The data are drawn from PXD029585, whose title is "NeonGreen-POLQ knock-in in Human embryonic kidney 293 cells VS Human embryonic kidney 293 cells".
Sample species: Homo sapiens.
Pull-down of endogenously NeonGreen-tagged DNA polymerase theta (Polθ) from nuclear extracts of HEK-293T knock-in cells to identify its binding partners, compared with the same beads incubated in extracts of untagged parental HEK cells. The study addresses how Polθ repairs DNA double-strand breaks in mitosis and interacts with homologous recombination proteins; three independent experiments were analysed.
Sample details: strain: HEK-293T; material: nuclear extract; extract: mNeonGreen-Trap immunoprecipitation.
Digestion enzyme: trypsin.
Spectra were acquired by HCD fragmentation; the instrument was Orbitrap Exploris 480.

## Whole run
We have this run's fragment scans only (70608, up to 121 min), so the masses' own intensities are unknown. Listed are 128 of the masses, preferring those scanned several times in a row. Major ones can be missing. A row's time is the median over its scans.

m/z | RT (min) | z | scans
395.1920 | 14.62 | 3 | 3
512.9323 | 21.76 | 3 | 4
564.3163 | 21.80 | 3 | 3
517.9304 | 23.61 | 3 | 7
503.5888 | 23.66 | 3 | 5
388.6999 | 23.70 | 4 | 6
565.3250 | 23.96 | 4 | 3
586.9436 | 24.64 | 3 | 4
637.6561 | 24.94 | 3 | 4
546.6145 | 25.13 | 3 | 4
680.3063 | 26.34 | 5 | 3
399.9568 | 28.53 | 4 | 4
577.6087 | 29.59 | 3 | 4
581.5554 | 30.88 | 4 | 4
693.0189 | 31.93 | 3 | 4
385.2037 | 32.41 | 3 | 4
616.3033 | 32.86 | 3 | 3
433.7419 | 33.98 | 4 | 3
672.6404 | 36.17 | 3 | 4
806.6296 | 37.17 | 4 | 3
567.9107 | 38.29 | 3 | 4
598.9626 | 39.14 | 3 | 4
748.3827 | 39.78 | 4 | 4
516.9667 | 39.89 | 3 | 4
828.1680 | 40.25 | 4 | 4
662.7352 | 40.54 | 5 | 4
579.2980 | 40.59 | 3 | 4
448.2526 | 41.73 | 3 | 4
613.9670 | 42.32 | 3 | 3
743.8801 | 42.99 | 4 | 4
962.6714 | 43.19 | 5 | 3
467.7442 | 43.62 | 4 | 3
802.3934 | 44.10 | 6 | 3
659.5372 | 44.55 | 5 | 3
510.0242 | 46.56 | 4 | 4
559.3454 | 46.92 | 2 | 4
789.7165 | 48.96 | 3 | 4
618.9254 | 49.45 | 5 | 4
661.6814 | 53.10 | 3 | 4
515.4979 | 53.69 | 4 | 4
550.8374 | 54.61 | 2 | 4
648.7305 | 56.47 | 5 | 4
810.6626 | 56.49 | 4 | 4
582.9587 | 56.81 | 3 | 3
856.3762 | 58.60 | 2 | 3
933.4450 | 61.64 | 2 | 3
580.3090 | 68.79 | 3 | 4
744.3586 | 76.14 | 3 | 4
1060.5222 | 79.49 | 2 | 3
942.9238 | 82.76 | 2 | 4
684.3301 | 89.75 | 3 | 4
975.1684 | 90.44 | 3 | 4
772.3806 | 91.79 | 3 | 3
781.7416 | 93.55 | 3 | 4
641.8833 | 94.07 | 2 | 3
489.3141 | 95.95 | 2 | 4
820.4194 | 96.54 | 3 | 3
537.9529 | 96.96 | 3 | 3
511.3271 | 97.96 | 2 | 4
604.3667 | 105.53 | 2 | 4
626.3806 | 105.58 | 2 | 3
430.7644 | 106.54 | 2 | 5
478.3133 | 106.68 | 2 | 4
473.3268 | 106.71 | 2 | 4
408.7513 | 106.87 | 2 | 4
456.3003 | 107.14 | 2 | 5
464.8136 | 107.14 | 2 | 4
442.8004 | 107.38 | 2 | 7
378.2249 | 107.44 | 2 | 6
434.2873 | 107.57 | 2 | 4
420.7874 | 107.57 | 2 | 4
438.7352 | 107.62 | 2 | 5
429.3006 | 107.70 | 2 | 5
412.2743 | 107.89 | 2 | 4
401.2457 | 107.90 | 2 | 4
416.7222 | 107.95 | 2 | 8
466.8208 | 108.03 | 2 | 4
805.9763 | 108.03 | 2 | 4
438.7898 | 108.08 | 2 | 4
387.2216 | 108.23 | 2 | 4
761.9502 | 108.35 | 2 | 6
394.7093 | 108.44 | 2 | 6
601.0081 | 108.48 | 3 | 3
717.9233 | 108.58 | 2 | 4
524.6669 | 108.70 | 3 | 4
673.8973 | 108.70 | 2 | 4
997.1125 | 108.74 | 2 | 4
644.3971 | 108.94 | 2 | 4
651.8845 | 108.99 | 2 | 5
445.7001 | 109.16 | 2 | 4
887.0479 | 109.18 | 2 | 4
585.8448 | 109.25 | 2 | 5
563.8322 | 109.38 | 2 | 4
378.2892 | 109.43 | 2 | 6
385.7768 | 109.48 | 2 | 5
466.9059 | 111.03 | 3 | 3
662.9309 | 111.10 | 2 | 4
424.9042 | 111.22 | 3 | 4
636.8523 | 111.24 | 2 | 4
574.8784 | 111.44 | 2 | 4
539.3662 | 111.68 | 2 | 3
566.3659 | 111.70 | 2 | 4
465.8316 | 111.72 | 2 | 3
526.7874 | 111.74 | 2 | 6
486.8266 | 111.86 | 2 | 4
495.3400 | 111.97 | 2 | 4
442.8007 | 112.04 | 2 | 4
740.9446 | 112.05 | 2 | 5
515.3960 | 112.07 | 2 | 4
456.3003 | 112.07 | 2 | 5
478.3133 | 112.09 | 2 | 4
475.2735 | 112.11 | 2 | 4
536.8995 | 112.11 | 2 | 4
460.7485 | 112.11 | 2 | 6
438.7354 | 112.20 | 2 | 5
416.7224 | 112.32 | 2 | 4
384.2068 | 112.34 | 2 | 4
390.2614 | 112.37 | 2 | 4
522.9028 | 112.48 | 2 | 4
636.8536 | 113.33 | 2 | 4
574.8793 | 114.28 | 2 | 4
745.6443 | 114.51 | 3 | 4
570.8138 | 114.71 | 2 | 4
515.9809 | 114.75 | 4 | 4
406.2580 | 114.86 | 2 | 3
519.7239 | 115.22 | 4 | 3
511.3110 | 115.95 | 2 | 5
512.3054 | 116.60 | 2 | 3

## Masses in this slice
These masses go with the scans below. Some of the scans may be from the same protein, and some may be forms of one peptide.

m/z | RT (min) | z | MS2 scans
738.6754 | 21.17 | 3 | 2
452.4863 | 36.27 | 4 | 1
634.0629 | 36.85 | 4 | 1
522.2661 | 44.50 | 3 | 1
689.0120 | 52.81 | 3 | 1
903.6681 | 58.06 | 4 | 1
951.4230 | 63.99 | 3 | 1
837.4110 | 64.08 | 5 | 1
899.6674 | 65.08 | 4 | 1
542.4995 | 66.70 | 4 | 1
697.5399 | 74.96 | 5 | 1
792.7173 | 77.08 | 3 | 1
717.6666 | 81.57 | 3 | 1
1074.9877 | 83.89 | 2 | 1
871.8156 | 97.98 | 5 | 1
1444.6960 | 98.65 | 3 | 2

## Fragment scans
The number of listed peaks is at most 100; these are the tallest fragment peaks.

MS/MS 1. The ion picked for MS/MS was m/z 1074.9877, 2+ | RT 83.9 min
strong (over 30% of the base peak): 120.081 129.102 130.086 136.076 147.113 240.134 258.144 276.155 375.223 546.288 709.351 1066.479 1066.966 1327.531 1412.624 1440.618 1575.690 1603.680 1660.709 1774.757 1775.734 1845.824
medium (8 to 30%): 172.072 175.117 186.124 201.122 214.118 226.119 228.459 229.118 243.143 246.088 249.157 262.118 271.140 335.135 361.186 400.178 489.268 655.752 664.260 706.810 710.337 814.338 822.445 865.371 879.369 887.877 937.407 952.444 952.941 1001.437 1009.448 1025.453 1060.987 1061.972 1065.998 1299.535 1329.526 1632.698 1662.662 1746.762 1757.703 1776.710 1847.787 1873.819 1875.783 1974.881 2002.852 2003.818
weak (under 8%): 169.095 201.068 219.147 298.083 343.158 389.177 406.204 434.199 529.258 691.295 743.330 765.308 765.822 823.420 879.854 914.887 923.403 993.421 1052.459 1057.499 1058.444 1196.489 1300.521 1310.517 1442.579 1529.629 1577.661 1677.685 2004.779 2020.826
Peak labels:
- y2-H2O, 258.144
- y2, 276.155
- y1-H2O, 129.102
- y5, 546.288
- y1, 147.113
- Y immonium, 136.076
- F immonium, 120.081
- y1-NH3, 130.086
- a16, 1845.824
- a12, 1412.624
- b13, 1603.680
- y3, 375.223
- b15, 1774.757
- precursor-NH3²⁺, 1066.479
- b12, 1440.618
- a13, 1575.690
- y6, 709.351
- b11, 1327.531
- b14, 1660.709
- internal NV-CO, 186.124
- y4, 489.268
- b16, 1873.819
- internal GNV, 271.140
- b17, 2002.852
- internal YGN, 335.135
- y7, 822.445
- internal GN, 172.072
- internal FN, 262.118
- b16²⁺, 937.407
- internal NV, 214.118
- a15, 1746.762
- b15-NH3²⁺, 879.369
- b15²⁺, 887.877
- a11, 1299.535
- internal VFN, 361.186
- internal VE, 229.118
- internal VE-CO, 201.122
- b11-NH3²⁺, 655.752
- b15-NH3, 1757.703
- b11-NH3, 1310.517
- internal NVE, 343.158
- b17-NH3²⁺, 993.421
- y5-NH3, 529.258
Suggested sequence: M(ox)NCD(-h2o)RVFNVFCLYGNVEK (0.35)

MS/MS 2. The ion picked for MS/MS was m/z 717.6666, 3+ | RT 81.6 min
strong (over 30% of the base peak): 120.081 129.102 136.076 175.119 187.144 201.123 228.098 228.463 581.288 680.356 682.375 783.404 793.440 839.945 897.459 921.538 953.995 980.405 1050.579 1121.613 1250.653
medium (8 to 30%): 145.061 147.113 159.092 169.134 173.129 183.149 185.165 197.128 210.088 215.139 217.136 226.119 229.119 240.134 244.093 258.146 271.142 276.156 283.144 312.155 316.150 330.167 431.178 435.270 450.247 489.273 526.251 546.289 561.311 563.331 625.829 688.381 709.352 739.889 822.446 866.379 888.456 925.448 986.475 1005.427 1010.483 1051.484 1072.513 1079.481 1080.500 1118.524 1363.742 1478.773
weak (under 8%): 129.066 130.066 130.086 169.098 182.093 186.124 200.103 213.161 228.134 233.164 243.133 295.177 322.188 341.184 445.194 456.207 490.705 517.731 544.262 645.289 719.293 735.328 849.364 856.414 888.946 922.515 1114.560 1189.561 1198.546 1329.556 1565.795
Peak labels:
- F immonium, 120.081
- Y immonium, 136.076
- y1-H2O, 129.102
- b8, 980.405
- y8, 925.448
- y6, 709.352
- y5, 546.289
- a9, 1051.484
- y9, 1072.513
- b9, 1079.481
- y7, 822.446
- b7, 866.379
- y1, 147.113
- y2-H2O, 258.146
- internal GNV, 271.142
- y4, 489.273
- y2, 276.156
- y17²⁺, 1010.483
- y2-NH3²⁺, 130.066
- b6, 719.293
- b8²⁺, 490.705
- b11, 1329.556
- y1-NH3, 130.086
Suggested sequence: MNCDRVFNVFCLYGNVEK (0.99)
Another precursor seems to contribute: GSTLDLSDLEAEKLVMFQR/3 at m/z 718.04, with b2 145.061, y1 175.119, y3 450.247, y4 581.288, y5 680.356, y6 793.440, y7 921.538, y8 1050.579, y9 1121.613, y10 1250.653, y11 1363.742, y12 1478.773, y13 1565.795

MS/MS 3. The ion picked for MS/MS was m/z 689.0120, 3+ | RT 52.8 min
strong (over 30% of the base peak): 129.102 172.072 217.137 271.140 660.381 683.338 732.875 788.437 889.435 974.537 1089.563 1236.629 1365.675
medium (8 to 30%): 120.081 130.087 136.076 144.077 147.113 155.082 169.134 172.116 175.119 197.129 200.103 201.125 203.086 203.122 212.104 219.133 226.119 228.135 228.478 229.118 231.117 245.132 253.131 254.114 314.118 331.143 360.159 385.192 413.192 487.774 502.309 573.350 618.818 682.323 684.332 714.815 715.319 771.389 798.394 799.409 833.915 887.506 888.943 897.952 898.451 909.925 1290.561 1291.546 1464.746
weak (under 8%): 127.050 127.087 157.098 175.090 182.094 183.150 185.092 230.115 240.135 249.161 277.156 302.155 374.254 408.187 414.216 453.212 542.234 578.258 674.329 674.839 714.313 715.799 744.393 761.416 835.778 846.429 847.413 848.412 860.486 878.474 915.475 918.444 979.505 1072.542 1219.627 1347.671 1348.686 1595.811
Peak labels:
- b2, 172.072
- b3, 271.140
- y1-H2O, 129.102
- y7, 788.437
- y12, 1365.675
- y11, 1236.629
- y6, 660.381
- y9, 974.537
- y10, 1089.563
- y12²⁺, 683.338
- y16-NH3²⁺, 889.435
- y13²⁺, 732.875
- F immonium, 120.081
- y15²⁺, 833.915
- y14²⁺, 798.394
- a2, 144.077
- b3-NH3, 254.114
- internal QA, 200.103
- internal QAM, 331.143
- y8, 887.506
- internal VE, 229.118
- y13, 1464.746
- y11²⁺, 618.818
- y5, 573.350
- y1, 147.113
- internal AM, 203.086
- y16²⁺+i, 898.451
- internal MV-CO, 203.122
- y16-H2O²⁺, 888.943
- internal VQ, 228.135
- y16²⁺, 897.952
- y1-NH3, 130.087
- y4, 502.309
- internal MV, 231.117
- y9²⁺, 487.774
- internal MVE, 360.159
- y2-NH3, 201.125
- b3-H2O, 253.131
- internal GV, 157.098
- b5-NH3, 453.212
- internal AMV, 302.155
- y12-H2O²⁺, 674.329
- y12-H2O+i, 1348.686
- y10-NH3, 1072.542
- internal AM-CO, 175.090
- y12-H2O, 1347.671
- y3, 374.254
Suggested sequence: NGVQAMVEFDSVQSAQRAK (0.99)

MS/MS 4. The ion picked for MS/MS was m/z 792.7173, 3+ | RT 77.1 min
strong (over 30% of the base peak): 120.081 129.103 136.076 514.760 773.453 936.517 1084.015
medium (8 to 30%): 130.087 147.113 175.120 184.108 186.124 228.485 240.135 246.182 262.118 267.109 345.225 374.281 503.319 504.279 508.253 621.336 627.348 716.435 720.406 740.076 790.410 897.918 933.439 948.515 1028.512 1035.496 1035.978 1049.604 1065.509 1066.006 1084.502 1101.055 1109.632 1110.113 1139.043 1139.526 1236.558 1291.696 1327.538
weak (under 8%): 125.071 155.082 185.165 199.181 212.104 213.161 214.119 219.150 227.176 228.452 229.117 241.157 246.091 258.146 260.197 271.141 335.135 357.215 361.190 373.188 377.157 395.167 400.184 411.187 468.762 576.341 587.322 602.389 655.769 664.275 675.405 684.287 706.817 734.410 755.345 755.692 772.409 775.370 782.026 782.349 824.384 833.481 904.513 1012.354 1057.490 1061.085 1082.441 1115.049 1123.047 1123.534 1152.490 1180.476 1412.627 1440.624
Peak labels:
- F immonium, 120.081
- y7, 773.453
- y8, 936.517
- y1-H2O, 129.103
- Y immonium, 136.076
- y1, 147.113
- internal FNVF, 508.253
- y9, 1049.604
- y3, 374.281
- y1-NH3, 130.087
- b11, 1327.538
- y4, 503.319
- y6, 716.435
- y2, 246.182
- internal GNVE, 400.184
- a12, 1412.627
- b11²⁺, 664.275
- b12, 1440.624
- y19²⁺, 1115.049
- y8²⁺, 468.762
- y5, 602.389
- internal VEK, 357.215
- internal GNV, 271.141
- internal YGN, 335.135
- internal VFN, 361.190
Suggested sequence: M(ox)NCD(-h2o)RVFNVFCLYGNVEKVK (0.75)

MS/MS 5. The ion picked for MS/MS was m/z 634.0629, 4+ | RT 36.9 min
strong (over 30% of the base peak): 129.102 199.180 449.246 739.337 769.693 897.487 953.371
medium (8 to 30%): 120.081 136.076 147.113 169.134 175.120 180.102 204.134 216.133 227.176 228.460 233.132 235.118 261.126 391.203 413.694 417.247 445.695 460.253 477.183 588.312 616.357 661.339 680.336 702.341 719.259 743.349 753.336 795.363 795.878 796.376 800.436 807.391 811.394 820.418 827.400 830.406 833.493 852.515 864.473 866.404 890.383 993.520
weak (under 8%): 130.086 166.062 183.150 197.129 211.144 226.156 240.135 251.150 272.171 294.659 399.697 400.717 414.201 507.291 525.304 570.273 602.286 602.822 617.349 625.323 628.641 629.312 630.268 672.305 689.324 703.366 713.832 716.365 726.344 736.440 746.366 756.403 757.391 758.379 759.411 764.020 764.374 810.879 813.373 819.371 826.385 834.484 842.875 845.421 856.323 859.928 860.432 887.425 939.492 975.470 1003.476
Peak labels:
- Y immonium, 136.076
- y6, 680.336
- y1, 175.120
- y7, 795.363
- b5-H2O, 616.357
- y8, 866.404
- F immonium, 120.081
- y4, 460.253
- y16²⁺, 842.875
- b2-NH3, 211.144
- b5-NH3, 617.349
Suggested sequence: VKFMKSKPGAAM(ox)VEM(ox)ADGYAVDR (0.70); VKFM(ox)KSKPGAAMVEM(ox)ADGYAVDR (0.10); VKFM(ox)KSKPGAAM(ox)VEMADGYAVDR (0.10)
Same sequence; the site is what is uncertain.
Another precursor seems to contribute: M(ox)LNTNYHLPPSPKPM(ox)K/3 at m/z 633.99, with y1 147.113, b2 261.126, y3 391.203, y7 800.436, b7 890.383, y8 897.487, b8 1003.476

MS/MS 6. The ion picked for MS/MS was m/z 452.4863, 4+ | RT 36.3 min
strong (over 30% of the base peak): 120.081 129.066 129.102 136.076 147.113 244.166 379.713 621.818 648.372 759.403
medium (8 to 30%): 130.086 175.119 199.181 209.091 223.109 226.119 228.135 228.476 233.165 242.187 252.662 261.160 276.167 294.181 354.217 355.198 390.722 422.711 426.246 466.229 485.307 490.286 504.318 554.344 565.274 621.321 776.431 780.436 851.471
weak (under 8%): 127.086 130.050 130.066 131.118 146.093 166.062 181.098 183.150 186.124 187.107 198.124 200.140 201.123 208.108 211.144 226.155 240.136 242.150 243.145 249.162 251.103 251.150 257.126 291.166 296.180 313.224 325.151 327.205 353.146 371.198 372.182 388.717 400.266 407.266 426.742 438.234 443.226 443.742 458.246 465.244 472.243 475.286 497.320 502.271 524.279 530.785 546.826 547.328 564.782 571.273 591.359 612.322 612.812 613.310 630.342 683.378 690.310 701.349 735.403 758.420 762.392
Peak labels:
- y1-H2O, 129.102
- Y immonium, 136.076
- y5, 648.372
- y2, 244.166
- y1, 147.113
- y4, 485.307
- y3-NH3, 355.198
- y1-NH3, 130.086
- b8²⁺, 422.711
- b2-NH3, 226.119
- b9²⁺, 472.243
- y6, 735.403
- b2, 243.145
- b4, 443.226
- y2-H2O, 226.155
- b11-H2O²⁺, 571.273
Suggested sequence: NKEATGKDVESYLQPK (0.99)
Another precursor seems to contribute: FLIKAPEGPPRK/3 at m/z 451.61, with b2 261.160, y3 400.266, y4 497.320, y5 554.344, y6 683.378, y7 780.436, y8 851.471

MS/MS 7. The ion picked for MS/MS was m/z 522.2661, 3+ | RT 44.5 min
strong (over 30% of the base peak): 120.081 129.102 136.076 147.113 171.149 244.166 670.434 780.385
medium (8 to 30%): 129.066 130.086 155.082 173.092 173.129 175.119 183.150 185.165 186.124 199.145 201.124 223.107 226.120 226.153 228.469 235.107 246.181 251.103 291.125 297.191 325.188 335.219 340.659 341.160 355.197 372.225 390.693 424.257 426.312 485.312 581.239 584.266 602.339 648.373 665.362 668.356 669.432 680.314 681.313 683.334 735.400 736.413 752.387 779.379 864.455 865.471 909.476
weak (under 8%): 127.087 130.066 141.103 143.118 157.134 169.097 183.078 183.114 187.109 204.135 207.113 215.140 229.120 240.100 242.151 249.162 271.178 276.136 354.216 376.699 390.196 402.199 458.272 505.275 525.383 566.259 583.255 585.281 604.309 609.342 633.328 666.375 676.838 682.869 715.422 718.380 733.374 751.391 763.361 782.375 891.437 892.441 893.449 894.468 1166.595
Against scan 6, this peptide measures about 242.14 Da lighter. Recurring here: scan 6's y1, y2, y4, y5 and y6.
Peak labels:
- y1-H2O, 129.102
- Y immonium, 136.076
- y2, 244.166
- y1, 147.113
- y1-NH3, 130.086
- b6-H2O, 584.266
- y6, 735.400
- b7-H2O, 683.334
- a2, 173.092
- y4, 485.312
- y5, 648.373
- y7, 864.455
- y2-H2O, 226.153
- y3-NH3, 355.197
- y3, 372.225
- b2-H2O, 183.078
- y12²⁺, 682.869
- y3-H2O, 354.216
- y13²⁺, 718.380
- internal TGKD, 402.199
Suggested sequence: EATGKDVESYLQPK (0.99)

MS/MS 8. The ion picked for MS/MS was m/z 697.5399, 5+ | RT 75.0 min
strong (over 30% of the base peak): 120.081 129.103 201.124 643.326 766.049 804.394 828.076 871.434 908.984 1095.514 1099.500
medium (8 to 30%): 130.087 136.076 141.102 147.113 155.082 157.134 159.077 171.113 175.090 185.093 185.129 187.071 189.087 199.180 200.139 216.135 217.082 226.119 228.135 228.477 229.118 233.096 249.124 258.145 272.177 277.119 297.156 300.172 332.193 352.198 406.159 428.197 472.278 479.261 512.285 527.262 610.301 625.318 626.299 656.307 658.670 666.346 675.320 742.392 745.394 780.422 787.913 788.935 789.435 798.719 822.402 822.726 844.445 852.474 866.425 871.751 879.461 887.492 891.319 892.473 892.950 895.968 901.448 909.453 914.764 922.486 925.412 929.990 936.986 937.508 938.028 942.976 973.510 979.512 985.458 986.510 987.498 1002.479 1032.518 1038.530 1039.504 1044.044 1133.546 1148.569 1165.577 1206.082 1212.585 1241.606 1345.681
Peak labels:
- y1-H2O, 129.103
- F immonium, 120.081
- y22³⁺, 828.076
- b7, 643.326
- b9, 871.434
- y21³⁺, 804.394
- y9, 1099.500
- y20³⁺, 766.049
- y1, 147.113
- b25³⁺, 871.751
- b8, 742.392
- internal PGAAM, 428.197
- b6, 512.285
- internal PGAA, 297.156
- Y immonium, 136.076
- b2, 216.135
- y4, 479.261
- y18²⁺, 1038.530
- y10, 1212.585
- y3, 332.193
- internal PGAAMV, 527.262
- b10, 1002.479
- y24³⁺, 914.764
- y8, 985.458
- y1-NH3, 130.087
- internal PGA, 226.119
- y21²⁺, 1206.082
- y5, 610.301
- y20²⁺, 1148.569
- y11²⁺, 675.320
- y22²⁺, 1241.606
- b7-NH3, 626.299
- b7-H2O, 625.318
- b4-H2O, 352.198
- y15²⁺, 895.968
- y2-NH3, 258.145
Suggested sequence: SKPGAAMVEMADGYAVDRAITHLNNNFMFGQK (0.99)

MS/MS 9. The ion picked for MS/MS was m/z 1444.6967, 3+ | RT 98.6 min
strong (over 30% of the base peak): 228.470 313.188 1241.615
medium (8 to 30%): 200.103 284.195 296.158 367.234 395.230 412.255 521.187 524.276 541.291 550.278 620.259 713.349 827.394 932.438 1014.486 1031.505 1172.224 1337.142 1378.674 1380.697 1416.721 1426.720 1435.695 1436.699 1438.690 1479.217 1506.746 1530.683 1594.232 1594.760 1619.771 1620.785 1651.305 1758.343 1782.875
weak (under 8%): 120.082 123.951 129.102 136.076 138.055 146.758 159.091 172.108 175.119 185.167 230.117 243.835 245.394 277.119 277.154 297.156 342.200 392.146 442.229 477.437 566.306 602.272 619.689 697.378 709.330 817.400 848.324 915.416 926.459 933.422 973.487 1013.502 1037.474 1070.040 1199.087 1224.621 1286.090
Peak labels:
- y11, 1241.615
- b3, 313.188
- b30²⁺, 1594.760
- y14, 1506.746
- b5-NH3, 524.276
- b2, 200.103
- b8, 932.438
- y13+i, 1436.699
- b4-NH3, 395.230
- y7, 827.394
- y13, 1435.695
- b4, 412.255
- y28²⁺, 1530.683
- y5, 550.278
- b9, 1031.505
- b5, 541.291
- y24²⁺, 1337.142
- y12, 1378.674
- precursor-H2O³⁺, 1438.690
- y31²⁺, 1651.305
- b3-NH3, 296.158
- y27²⁺, 1479.217
- y16, 1782.875
- internal EFED, 521.187
- b9-NH3, 1014.486
- y33²⁺, 1758.343
- y6, 713.349
- internal ALV, 284.195
- b9-H2O, 1013.502
- y8, 926.459
- b8-NH3, 915.416
- internal IY, 277.154
- y19²⁺, 1070.040
- b7, 817.400
- y1-H2O, 129.102
- internal FED, 392.146
- a2, 172.108
- F immonium, 120.082
- internal EF, 277.119
- Y immonium, 136.076
Suggested sequence: QALVEFEDVLGACNAVNYAADN(deam)QIYIAGHPAFVNYSTSQK (0.50); QALVEFEDVLGACNAVN(deam)YAADNQIYIAGHPAFVNYSTSQK (0.20); QALVEFEDVLGACNAVNYAADNQ(deam)IYIAGHPAFVNYSTSQK (0.10); QALVEFEDVLGACNAVNYAADNQIYIAGHPAFVNYSTSQK picked at isotope +1 (0.05)

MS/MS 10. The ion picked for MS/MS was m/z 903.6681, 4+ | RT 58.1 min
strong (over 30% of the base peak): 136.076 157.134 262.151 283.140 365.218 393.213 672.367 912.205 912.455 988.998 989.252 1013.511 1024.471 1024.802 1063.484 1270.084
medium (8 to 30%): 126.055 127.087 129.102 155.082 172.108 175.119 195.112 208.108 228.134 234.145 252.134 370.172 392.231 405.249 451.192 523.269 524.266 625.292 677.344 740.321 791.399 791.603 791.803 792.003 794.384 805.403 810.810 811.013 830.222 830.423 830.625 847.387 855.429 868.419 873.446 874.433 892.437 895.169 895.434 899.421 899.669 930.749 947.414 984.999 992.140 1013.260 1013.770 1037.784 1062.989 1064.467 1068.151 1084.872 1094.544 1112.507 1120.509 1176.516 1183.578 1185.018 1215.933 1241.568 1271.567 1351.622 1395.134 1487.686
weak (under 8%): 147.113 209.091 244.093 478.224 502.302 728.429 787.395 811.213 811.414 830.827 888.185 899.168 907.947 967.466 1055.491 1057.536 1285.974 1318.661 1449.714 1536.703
Peak labels:
- Y immonium, 136.076
- y2, 262.151
- y5, 625.292
- precursor-H2O⁴⁺+2i, 899.669
- precursor-H2O⁴⁺+i, 899.421
- y6, 740.321
- b2, 228.134
- y1, 175.119
- y7, 868.419
- y4, 478.224
- b17-H2O²⁺, 907.947
- precursor-H2O⁴⁺, 899.168
Suggested sequence: LNVCVSKQPAIM(ox)PGQSYGLEDGSCSYKDFSESR (0.60)

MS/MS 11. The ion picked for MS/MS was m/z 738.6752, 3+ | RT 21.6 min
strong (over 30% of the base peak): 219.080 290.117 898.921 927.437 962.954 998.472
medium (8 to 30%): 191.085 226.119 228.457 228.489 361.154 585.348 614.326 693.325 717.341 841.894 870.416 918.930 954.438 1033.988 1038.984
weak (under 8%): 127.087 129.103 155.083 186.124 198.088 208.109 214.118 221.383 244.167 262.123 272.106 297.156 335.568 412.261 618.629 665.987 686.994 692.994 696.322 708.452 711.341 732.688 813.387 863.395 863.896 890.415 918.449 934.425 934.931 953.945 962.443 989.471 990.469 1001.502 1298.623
Peak labels:
- y21²⁺, 927.437
- y22²⁺, 962.954
- y23²⁺, 998.472
- b2, 219.080
- b3, 290.117
- y20²⁺, 898.921
- a2, 191.085
- y19²⁺, 870.416
- y21-NH3²⁺, 918.930
- y22-NH3²⁺, 954.438
- y24²⁺, 1033.988
- y18²⁺, 841.894
- precursor-CH4SO³⁺, 717.341
- b3-CH4SO, 226.119
- y6, 585.348
- b4, 361.154
- a3, 262.123
- b2-CH4SO, 155.083
- y1-H2O, 129.103
- y22-H2O²⁺, 953.945
- y20-NH3²⁺, 890.415
- y23³⁺, 665.987
- y17²⁺, 813.387
- b4-CH4SO, 297.156
- y13, 1298.623
- y23-H2O²⁺, 989.471
- b3-H2O, 272.106
- y2, 244.167
- internal AAA, 214.118
Suggested sequence: M(ox)AAAGGGGGGGRYYGGGSEGGRAPK (0.90)

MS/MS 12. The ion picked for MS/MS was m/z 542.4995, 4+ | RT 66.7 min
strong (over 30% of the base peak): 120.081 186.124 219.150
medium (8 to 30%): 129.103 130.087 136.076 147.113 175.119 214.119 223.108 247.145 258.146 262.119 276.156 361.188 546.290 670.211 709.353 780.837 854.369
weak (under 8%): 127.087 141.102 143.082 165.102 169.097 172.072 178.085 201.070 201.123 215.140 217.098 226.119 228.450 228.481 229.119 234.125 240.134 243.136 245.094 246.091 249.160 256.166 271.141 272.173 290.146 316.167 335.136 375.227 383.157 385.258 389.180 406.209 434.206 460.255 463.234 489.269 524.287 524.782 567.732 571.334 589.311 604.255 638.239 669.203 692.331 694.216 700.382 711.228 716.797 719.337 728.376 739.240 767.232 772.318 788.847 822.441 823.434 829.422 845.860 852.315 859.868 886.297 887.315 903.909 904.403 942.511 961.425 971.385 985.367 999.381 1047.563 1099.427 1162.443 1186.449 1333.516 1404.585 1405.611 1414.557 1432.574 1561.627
Relative to scan 2, this peptide measures about 15.99 Da heavier. Shared peaks include scan 2's y1, y2, y4, y5, y6 and y7.
Peak labels:
- F immonium, 120.081
- y5, 546.290
- y6, 709.353
- Y immonium, 136.076
- internal VFN, 361.188
- y1, 147.113
- y1-H2O, 129.103
- y2-H2O, 258.146
- y2, 276.156
- y1-NH3, 130.087
- y7, 822.441
- y3, 375.227
- internal YGN, 335.136
- internal GNV, 271.141
- y4, 489.269
- internal VFNV, 460.255
- internal YGNV, 434.206
- y6-NH3, 692.331
Suggested sequence: M(ox)NCDRVFNVFCLYGNVEK (0.90)
Another precursor seems to contribute: AALEEWLPR/2 at m/z 542.79, with b2 143.082, y1 175.119, b3 256.166, y2 272.173, y3 385.258, y4 571.334, y5 700.382, y6 829.422, y7 942.511

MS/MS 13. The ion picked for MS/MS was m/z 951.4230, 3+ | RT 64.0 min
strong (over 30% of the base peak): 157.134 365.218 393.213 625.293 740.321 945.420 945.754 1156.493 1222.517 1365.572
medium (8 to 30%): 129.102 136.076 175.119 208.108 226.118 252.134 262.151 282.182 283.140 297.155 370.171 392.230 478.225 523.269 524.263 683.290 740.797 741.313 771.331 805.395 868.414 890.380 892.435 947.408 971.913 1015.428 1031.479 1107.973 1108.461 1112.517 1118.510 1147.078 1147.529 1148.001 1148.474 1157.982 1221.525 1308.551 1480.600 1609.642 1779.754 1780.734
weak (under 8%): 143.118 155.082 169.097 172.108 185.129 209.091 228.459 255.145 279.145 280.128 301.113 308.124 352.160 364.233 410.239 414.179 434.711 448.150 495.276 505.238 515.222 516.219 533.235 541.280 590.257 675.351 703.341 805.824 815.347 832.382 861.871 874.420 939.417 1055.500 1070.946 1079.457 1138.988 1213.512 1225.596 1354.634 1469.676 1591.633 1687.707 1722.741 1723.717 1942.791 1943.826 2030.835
Peak labels:
- y21²⁺, 1156.493
- b4-NH3, 393.213
- precursor-NH3³⁺, 945.754
- internal AI-CO, 157.134
- y12, 1365.572
- y5, 625.293
- y6, 740.321
- precursor-H2O³⁺, 945.420
- y13, 1480.600
- y2, 262.151
- internal PGQ, 283.140
- b5-H2O, 523.269
- y14, 1609.642
- Y immonium, 136.076
- y7, 868.414
- y16, 1779.754
- b11-H2O, 1112.517
- y12²⁺, 683.290
- b2-H2O, 208.108
- y18²⁺, 1015.428
- y16²⁺, 890.380
- y10, 1221.525
- y9, 1118.510
- b4-H2O, 392.230
- y20²⁺, 1107.973
- y17²⁺, 971.913
- b9-H2O, 892.435
- y8, 1031.479
- y4, 478.225
- b3, 297.155
- internal PGQS, 370.171
- y11, 1308.551
- y1, 175.119
- internal PAI, 282.182
- b2, 226.118
- y13²⁺, 740.797
- b8-H2O, 805.395
- b10-H2O, 1055.500
- b12-H2O, 1225.596
- b2-NH3, 209.091
- b3-H2O, 279.145
- b14-H2O, 1469.676
- internal PGQSY, 533.235
- b3-NH3, 280.128
- internal PA, 169.097
- b5, 541.280
- y14-H2O, 1591.633
- y15, 1722.741
- y19-NH3²⁺, 1070.946
- y19²⁺, 1079.457
- internal PGQSYG, 590.257
- internal AI, 185.129
- b4, 410.239
- y15²⁺, 861.871
- internal SYG, 308.124
- b13-H2O, 1354.634
- y7²⁺, 434.711
- internal MPGQ, 414.179
- internal PG, 155.082
Suggested sequence: QPAIMPGQSYGLEDGSCSYKDFSESR (0.99)

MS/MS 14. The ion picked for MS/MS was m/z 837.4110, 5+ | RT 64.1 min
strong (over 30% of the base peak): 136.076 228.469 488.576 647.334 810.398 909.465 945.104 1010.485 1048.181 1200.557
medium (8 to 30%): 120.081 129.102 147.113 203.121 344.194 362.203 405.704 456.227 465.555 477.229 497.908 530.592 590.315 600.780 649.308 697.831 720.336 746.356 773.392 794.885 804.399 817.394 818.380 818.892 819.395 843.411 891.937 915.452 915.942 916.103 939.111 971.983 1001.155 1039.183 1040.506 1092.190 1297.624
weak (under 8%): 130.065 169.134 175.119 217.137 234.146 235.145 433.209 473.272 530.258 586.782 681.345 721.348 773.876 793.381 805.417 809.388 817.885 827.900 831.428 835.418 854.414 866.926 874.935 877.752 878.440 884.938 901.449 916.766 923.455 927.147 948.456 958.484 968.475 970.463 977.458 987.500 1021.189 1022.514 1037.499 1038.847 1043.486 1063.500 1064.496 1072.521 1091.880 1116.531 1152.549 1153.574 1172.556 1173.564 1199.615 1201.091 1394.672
Peak labels:
- y7, 810.398
- b11, 1200.557
- y6, 647.334
- b29³⁺, 1010.485
- b30³⁺, 1048.181
- Y immonium, 136.076
- y8, 909.465
- b27³⁺, 945.104
- b13²⁺, 697.831
- b12²⁺, 649.308
- b11²⁺, 600.780
- y9, 1040.506
- b13³⁺, 465.555
- y1-H2O, 129.102
- b15²⁺, 794.885
- b14²⁺, 746.356
- b26³⁺, 916.103
- y4, 477.229
- b14³⁺, 497.908
- b8, 843.411
- y1, 147.113
- b15³⁺+i, 530.592
- y3, 362.203
- y5, 590.315
- b17²⁺, 891.937
- y3-H2O, 344.194
- b12, 1297.624
- y7²⁺, 405.704
- y2, 234.146
- y7-NH3, 793.381
- b12³⁺, 433.209
- y10, 1153.574
- b10+i, 1064.496
- a11+i, 1173.564
- a11, 1172.556
- b28³⁺, 977.458
- b15³⁺, 530.258
- y18-H2O²⁺, 948.456
- b25³⁺, 877.752
- b13, 1394.672
- b10, 1063.500
Suggested sequence: GPSRYGPQYGHPPPPPPPPEYGPHADSPVLMVYGLDQSK picked at isotope +1 (0.99)

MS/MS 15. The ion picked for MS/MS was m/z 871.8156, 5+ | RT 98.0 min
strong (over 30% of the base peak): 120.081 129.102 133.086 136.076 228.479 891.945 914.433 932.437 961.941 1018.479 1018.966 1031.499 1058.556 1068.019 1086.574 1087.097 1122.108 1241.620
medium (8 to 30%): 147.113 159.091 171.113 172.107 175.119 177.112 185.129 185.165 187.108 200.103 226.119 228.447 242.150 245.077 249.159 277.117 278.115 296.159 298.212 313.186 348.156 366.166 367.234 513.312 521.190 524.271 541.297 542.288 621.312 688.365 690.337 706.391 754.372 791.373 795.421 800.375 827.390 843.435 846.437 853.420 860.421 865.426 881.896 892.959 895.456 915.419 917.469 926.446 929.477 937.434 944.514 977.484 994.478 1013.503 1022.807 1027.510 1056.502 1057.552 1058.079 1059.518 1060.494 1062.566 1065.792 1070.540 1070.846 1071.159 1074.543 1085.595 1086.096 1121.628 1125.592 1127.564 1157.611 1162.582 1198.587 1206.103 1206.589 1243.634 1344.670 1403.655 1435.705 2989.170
Peak labels: no ion series assigned
Suggested sequence: unknown

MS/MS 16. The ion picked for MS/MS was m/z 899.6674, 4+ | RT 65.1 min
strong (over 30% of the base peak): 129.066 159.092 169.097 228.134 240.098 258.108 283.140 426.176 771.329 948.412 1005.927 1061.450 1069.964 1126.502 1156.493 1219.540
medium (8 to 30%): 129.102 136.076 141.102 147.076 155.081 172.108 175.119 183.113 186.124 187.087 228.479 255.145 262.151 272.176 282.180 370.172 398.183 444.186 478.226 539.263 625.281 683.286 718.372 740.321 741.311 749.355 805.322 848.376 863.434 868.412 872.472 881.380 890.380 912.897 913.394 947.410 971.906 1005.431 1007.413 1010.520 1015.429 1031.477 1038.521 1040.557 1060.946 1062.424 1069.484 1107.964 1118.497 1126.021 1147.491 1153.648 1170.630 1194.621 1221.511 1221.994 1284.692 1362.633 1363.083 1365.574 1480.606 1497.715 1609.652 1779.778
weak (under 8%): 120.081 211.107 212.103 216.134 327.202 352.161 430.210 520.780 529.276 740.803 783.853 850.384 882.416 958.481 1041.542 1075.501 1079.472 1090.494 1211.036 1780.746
Against scan 13, the neutral mass is about 743.39 Da heavier. Shared peaks include that scan's y14, y16, y16²⁺, y17²⁺, y18²⁺, y19²⁺, y20²⁺ and y21²⁺. Moved by the same mass: that scan's b3 to 1040.557 (b10 here), b4 to 1153.648 (b11 here), b5 to 1284.692 (b12 here).
Peak labels:
- y21²⁺, 1156.493
- b2, 228.134
- internal PGQ, 283.140
- y21³⁺, 771.329
- y6, 740.321
- y18²⁺, 1015.429
- y12, 1365.574
- y2, 262.151
- y16²⁺, 890.380
- y1, 175.119
- internal PAI, 282.180
- b8, 872.472
- Y immonium, 136.076
- b10, 1040.557
- y7, 868.412
- y13, 1480.606
- b11, 1153.648
- y17²⁺, 971.906
- y20²⁺, 1107.964
- y10, 1221.511
- y22²⁺, 1221.994
- internal PGQS, 370.172
- b12, 1284.692
- y14²⁺, 805.322
- y9, 1118.497
- y14, 1609.652
- y8, 1031.477
- y16, 1779.778
- y21-H2O²⁺, 1147.491
- y12²⁺, 683.286
- y16-H2O²⁺, 881.380
- y4, 478.226
- b3, 327.202
- b10²⁺, 520.780
- y13²⁺, 740.803
- b5, 529.276
- b4, 430.210
- F immonium, 120.081
- b2-NH3, 211.107
- y19²⁺, 1079.472
- y30³⁺, 1090.494
Suggested sequence: LNVCVSKQPAIMPGQSYGLEDGSCSYKDFSESR (0.99)

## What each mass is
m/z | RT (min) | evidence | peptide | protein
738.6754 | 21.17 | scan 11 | M(ox)AAAGGGGGGGRYYGGGSEGGRAPK | HNRNPL
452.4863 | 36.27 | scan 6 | NKEATGKDVESYLQPK | PINX1
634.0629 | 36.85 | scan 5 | VKFMKSKPGAAM(ox)VEM(ox)ADGYAVDR (site uncertain) | HNRNPL
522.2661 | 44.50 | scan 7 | EATGKDVESYLQPK | PINX1
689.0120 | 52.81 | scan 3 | NGVQAMVEFDSVQSAQRAK | HNRNPL
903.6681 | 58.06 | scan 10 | LNVCVSKQPAIM(ox)PGQSYGLEDGSCSYKDFSESR (uncertain) | HNRNPL, if the peptide is right
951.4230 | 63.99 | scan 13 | QPAIMPGQSYGLEDGSCSYKDFSESR | HNRNPL
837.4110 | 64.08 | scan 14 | GPSRYGPQYGHPPPPPPPPEYGPHADSPVLMVYGLDQSK picked at isotope +1 | HNRNPL
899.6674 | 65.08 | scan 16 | LNVCVSKQPAIMPGQSYGLEDGSCSYKDFSESR | HNRNPL
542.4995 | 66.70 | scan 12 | M(ox)NCDRVFNVFCLYGNVEK | HNRNPL
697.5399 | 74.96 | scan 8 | SKPGAAMVEMADGYAVDRAITHLNNNFMFGQK | HNRNPL
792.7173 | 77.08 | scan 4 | M(ox)NCD(-h2o)RVFNVFCLYGNVEKVK (uncertain) | HNRNPL, if the peptide is right
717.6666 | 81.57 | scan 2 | MNCDRVFNVFCLYGNVEK | HNRNPL
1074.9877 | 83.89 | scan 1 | M(ox)NCD(-h2o)RVFNVFCLYGNVEK (only a guess) | HNRNPL, if the peptide is right
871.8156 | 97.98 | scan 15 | no label | -
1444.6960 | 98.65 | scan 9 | QALVEFEDVLGACNAVNYAADN(deam)QIYIAGHPAFVNYSTSQK (modification uncertain) | HNRNPL

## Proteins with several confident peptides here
- Scans 2, 3, 5, 8, 9, 11, 12, 13, 14 and 16: 9 peptides of Heterogeneous nuclear ribonucleoprotein L (HNRNPL, P14866). These scans cover residues 35-59, 139-178, 230-248 and 355-481 of its 589 residues. Scans 1, 4 and 10 may belong here too.
- Scans 6 and 7: 2 peptides of PIN2/TERF1-interacting telomerase inhibitor 1 (PINX1, Q96BK5). These scans cover residues 216-231 of its 328 residues.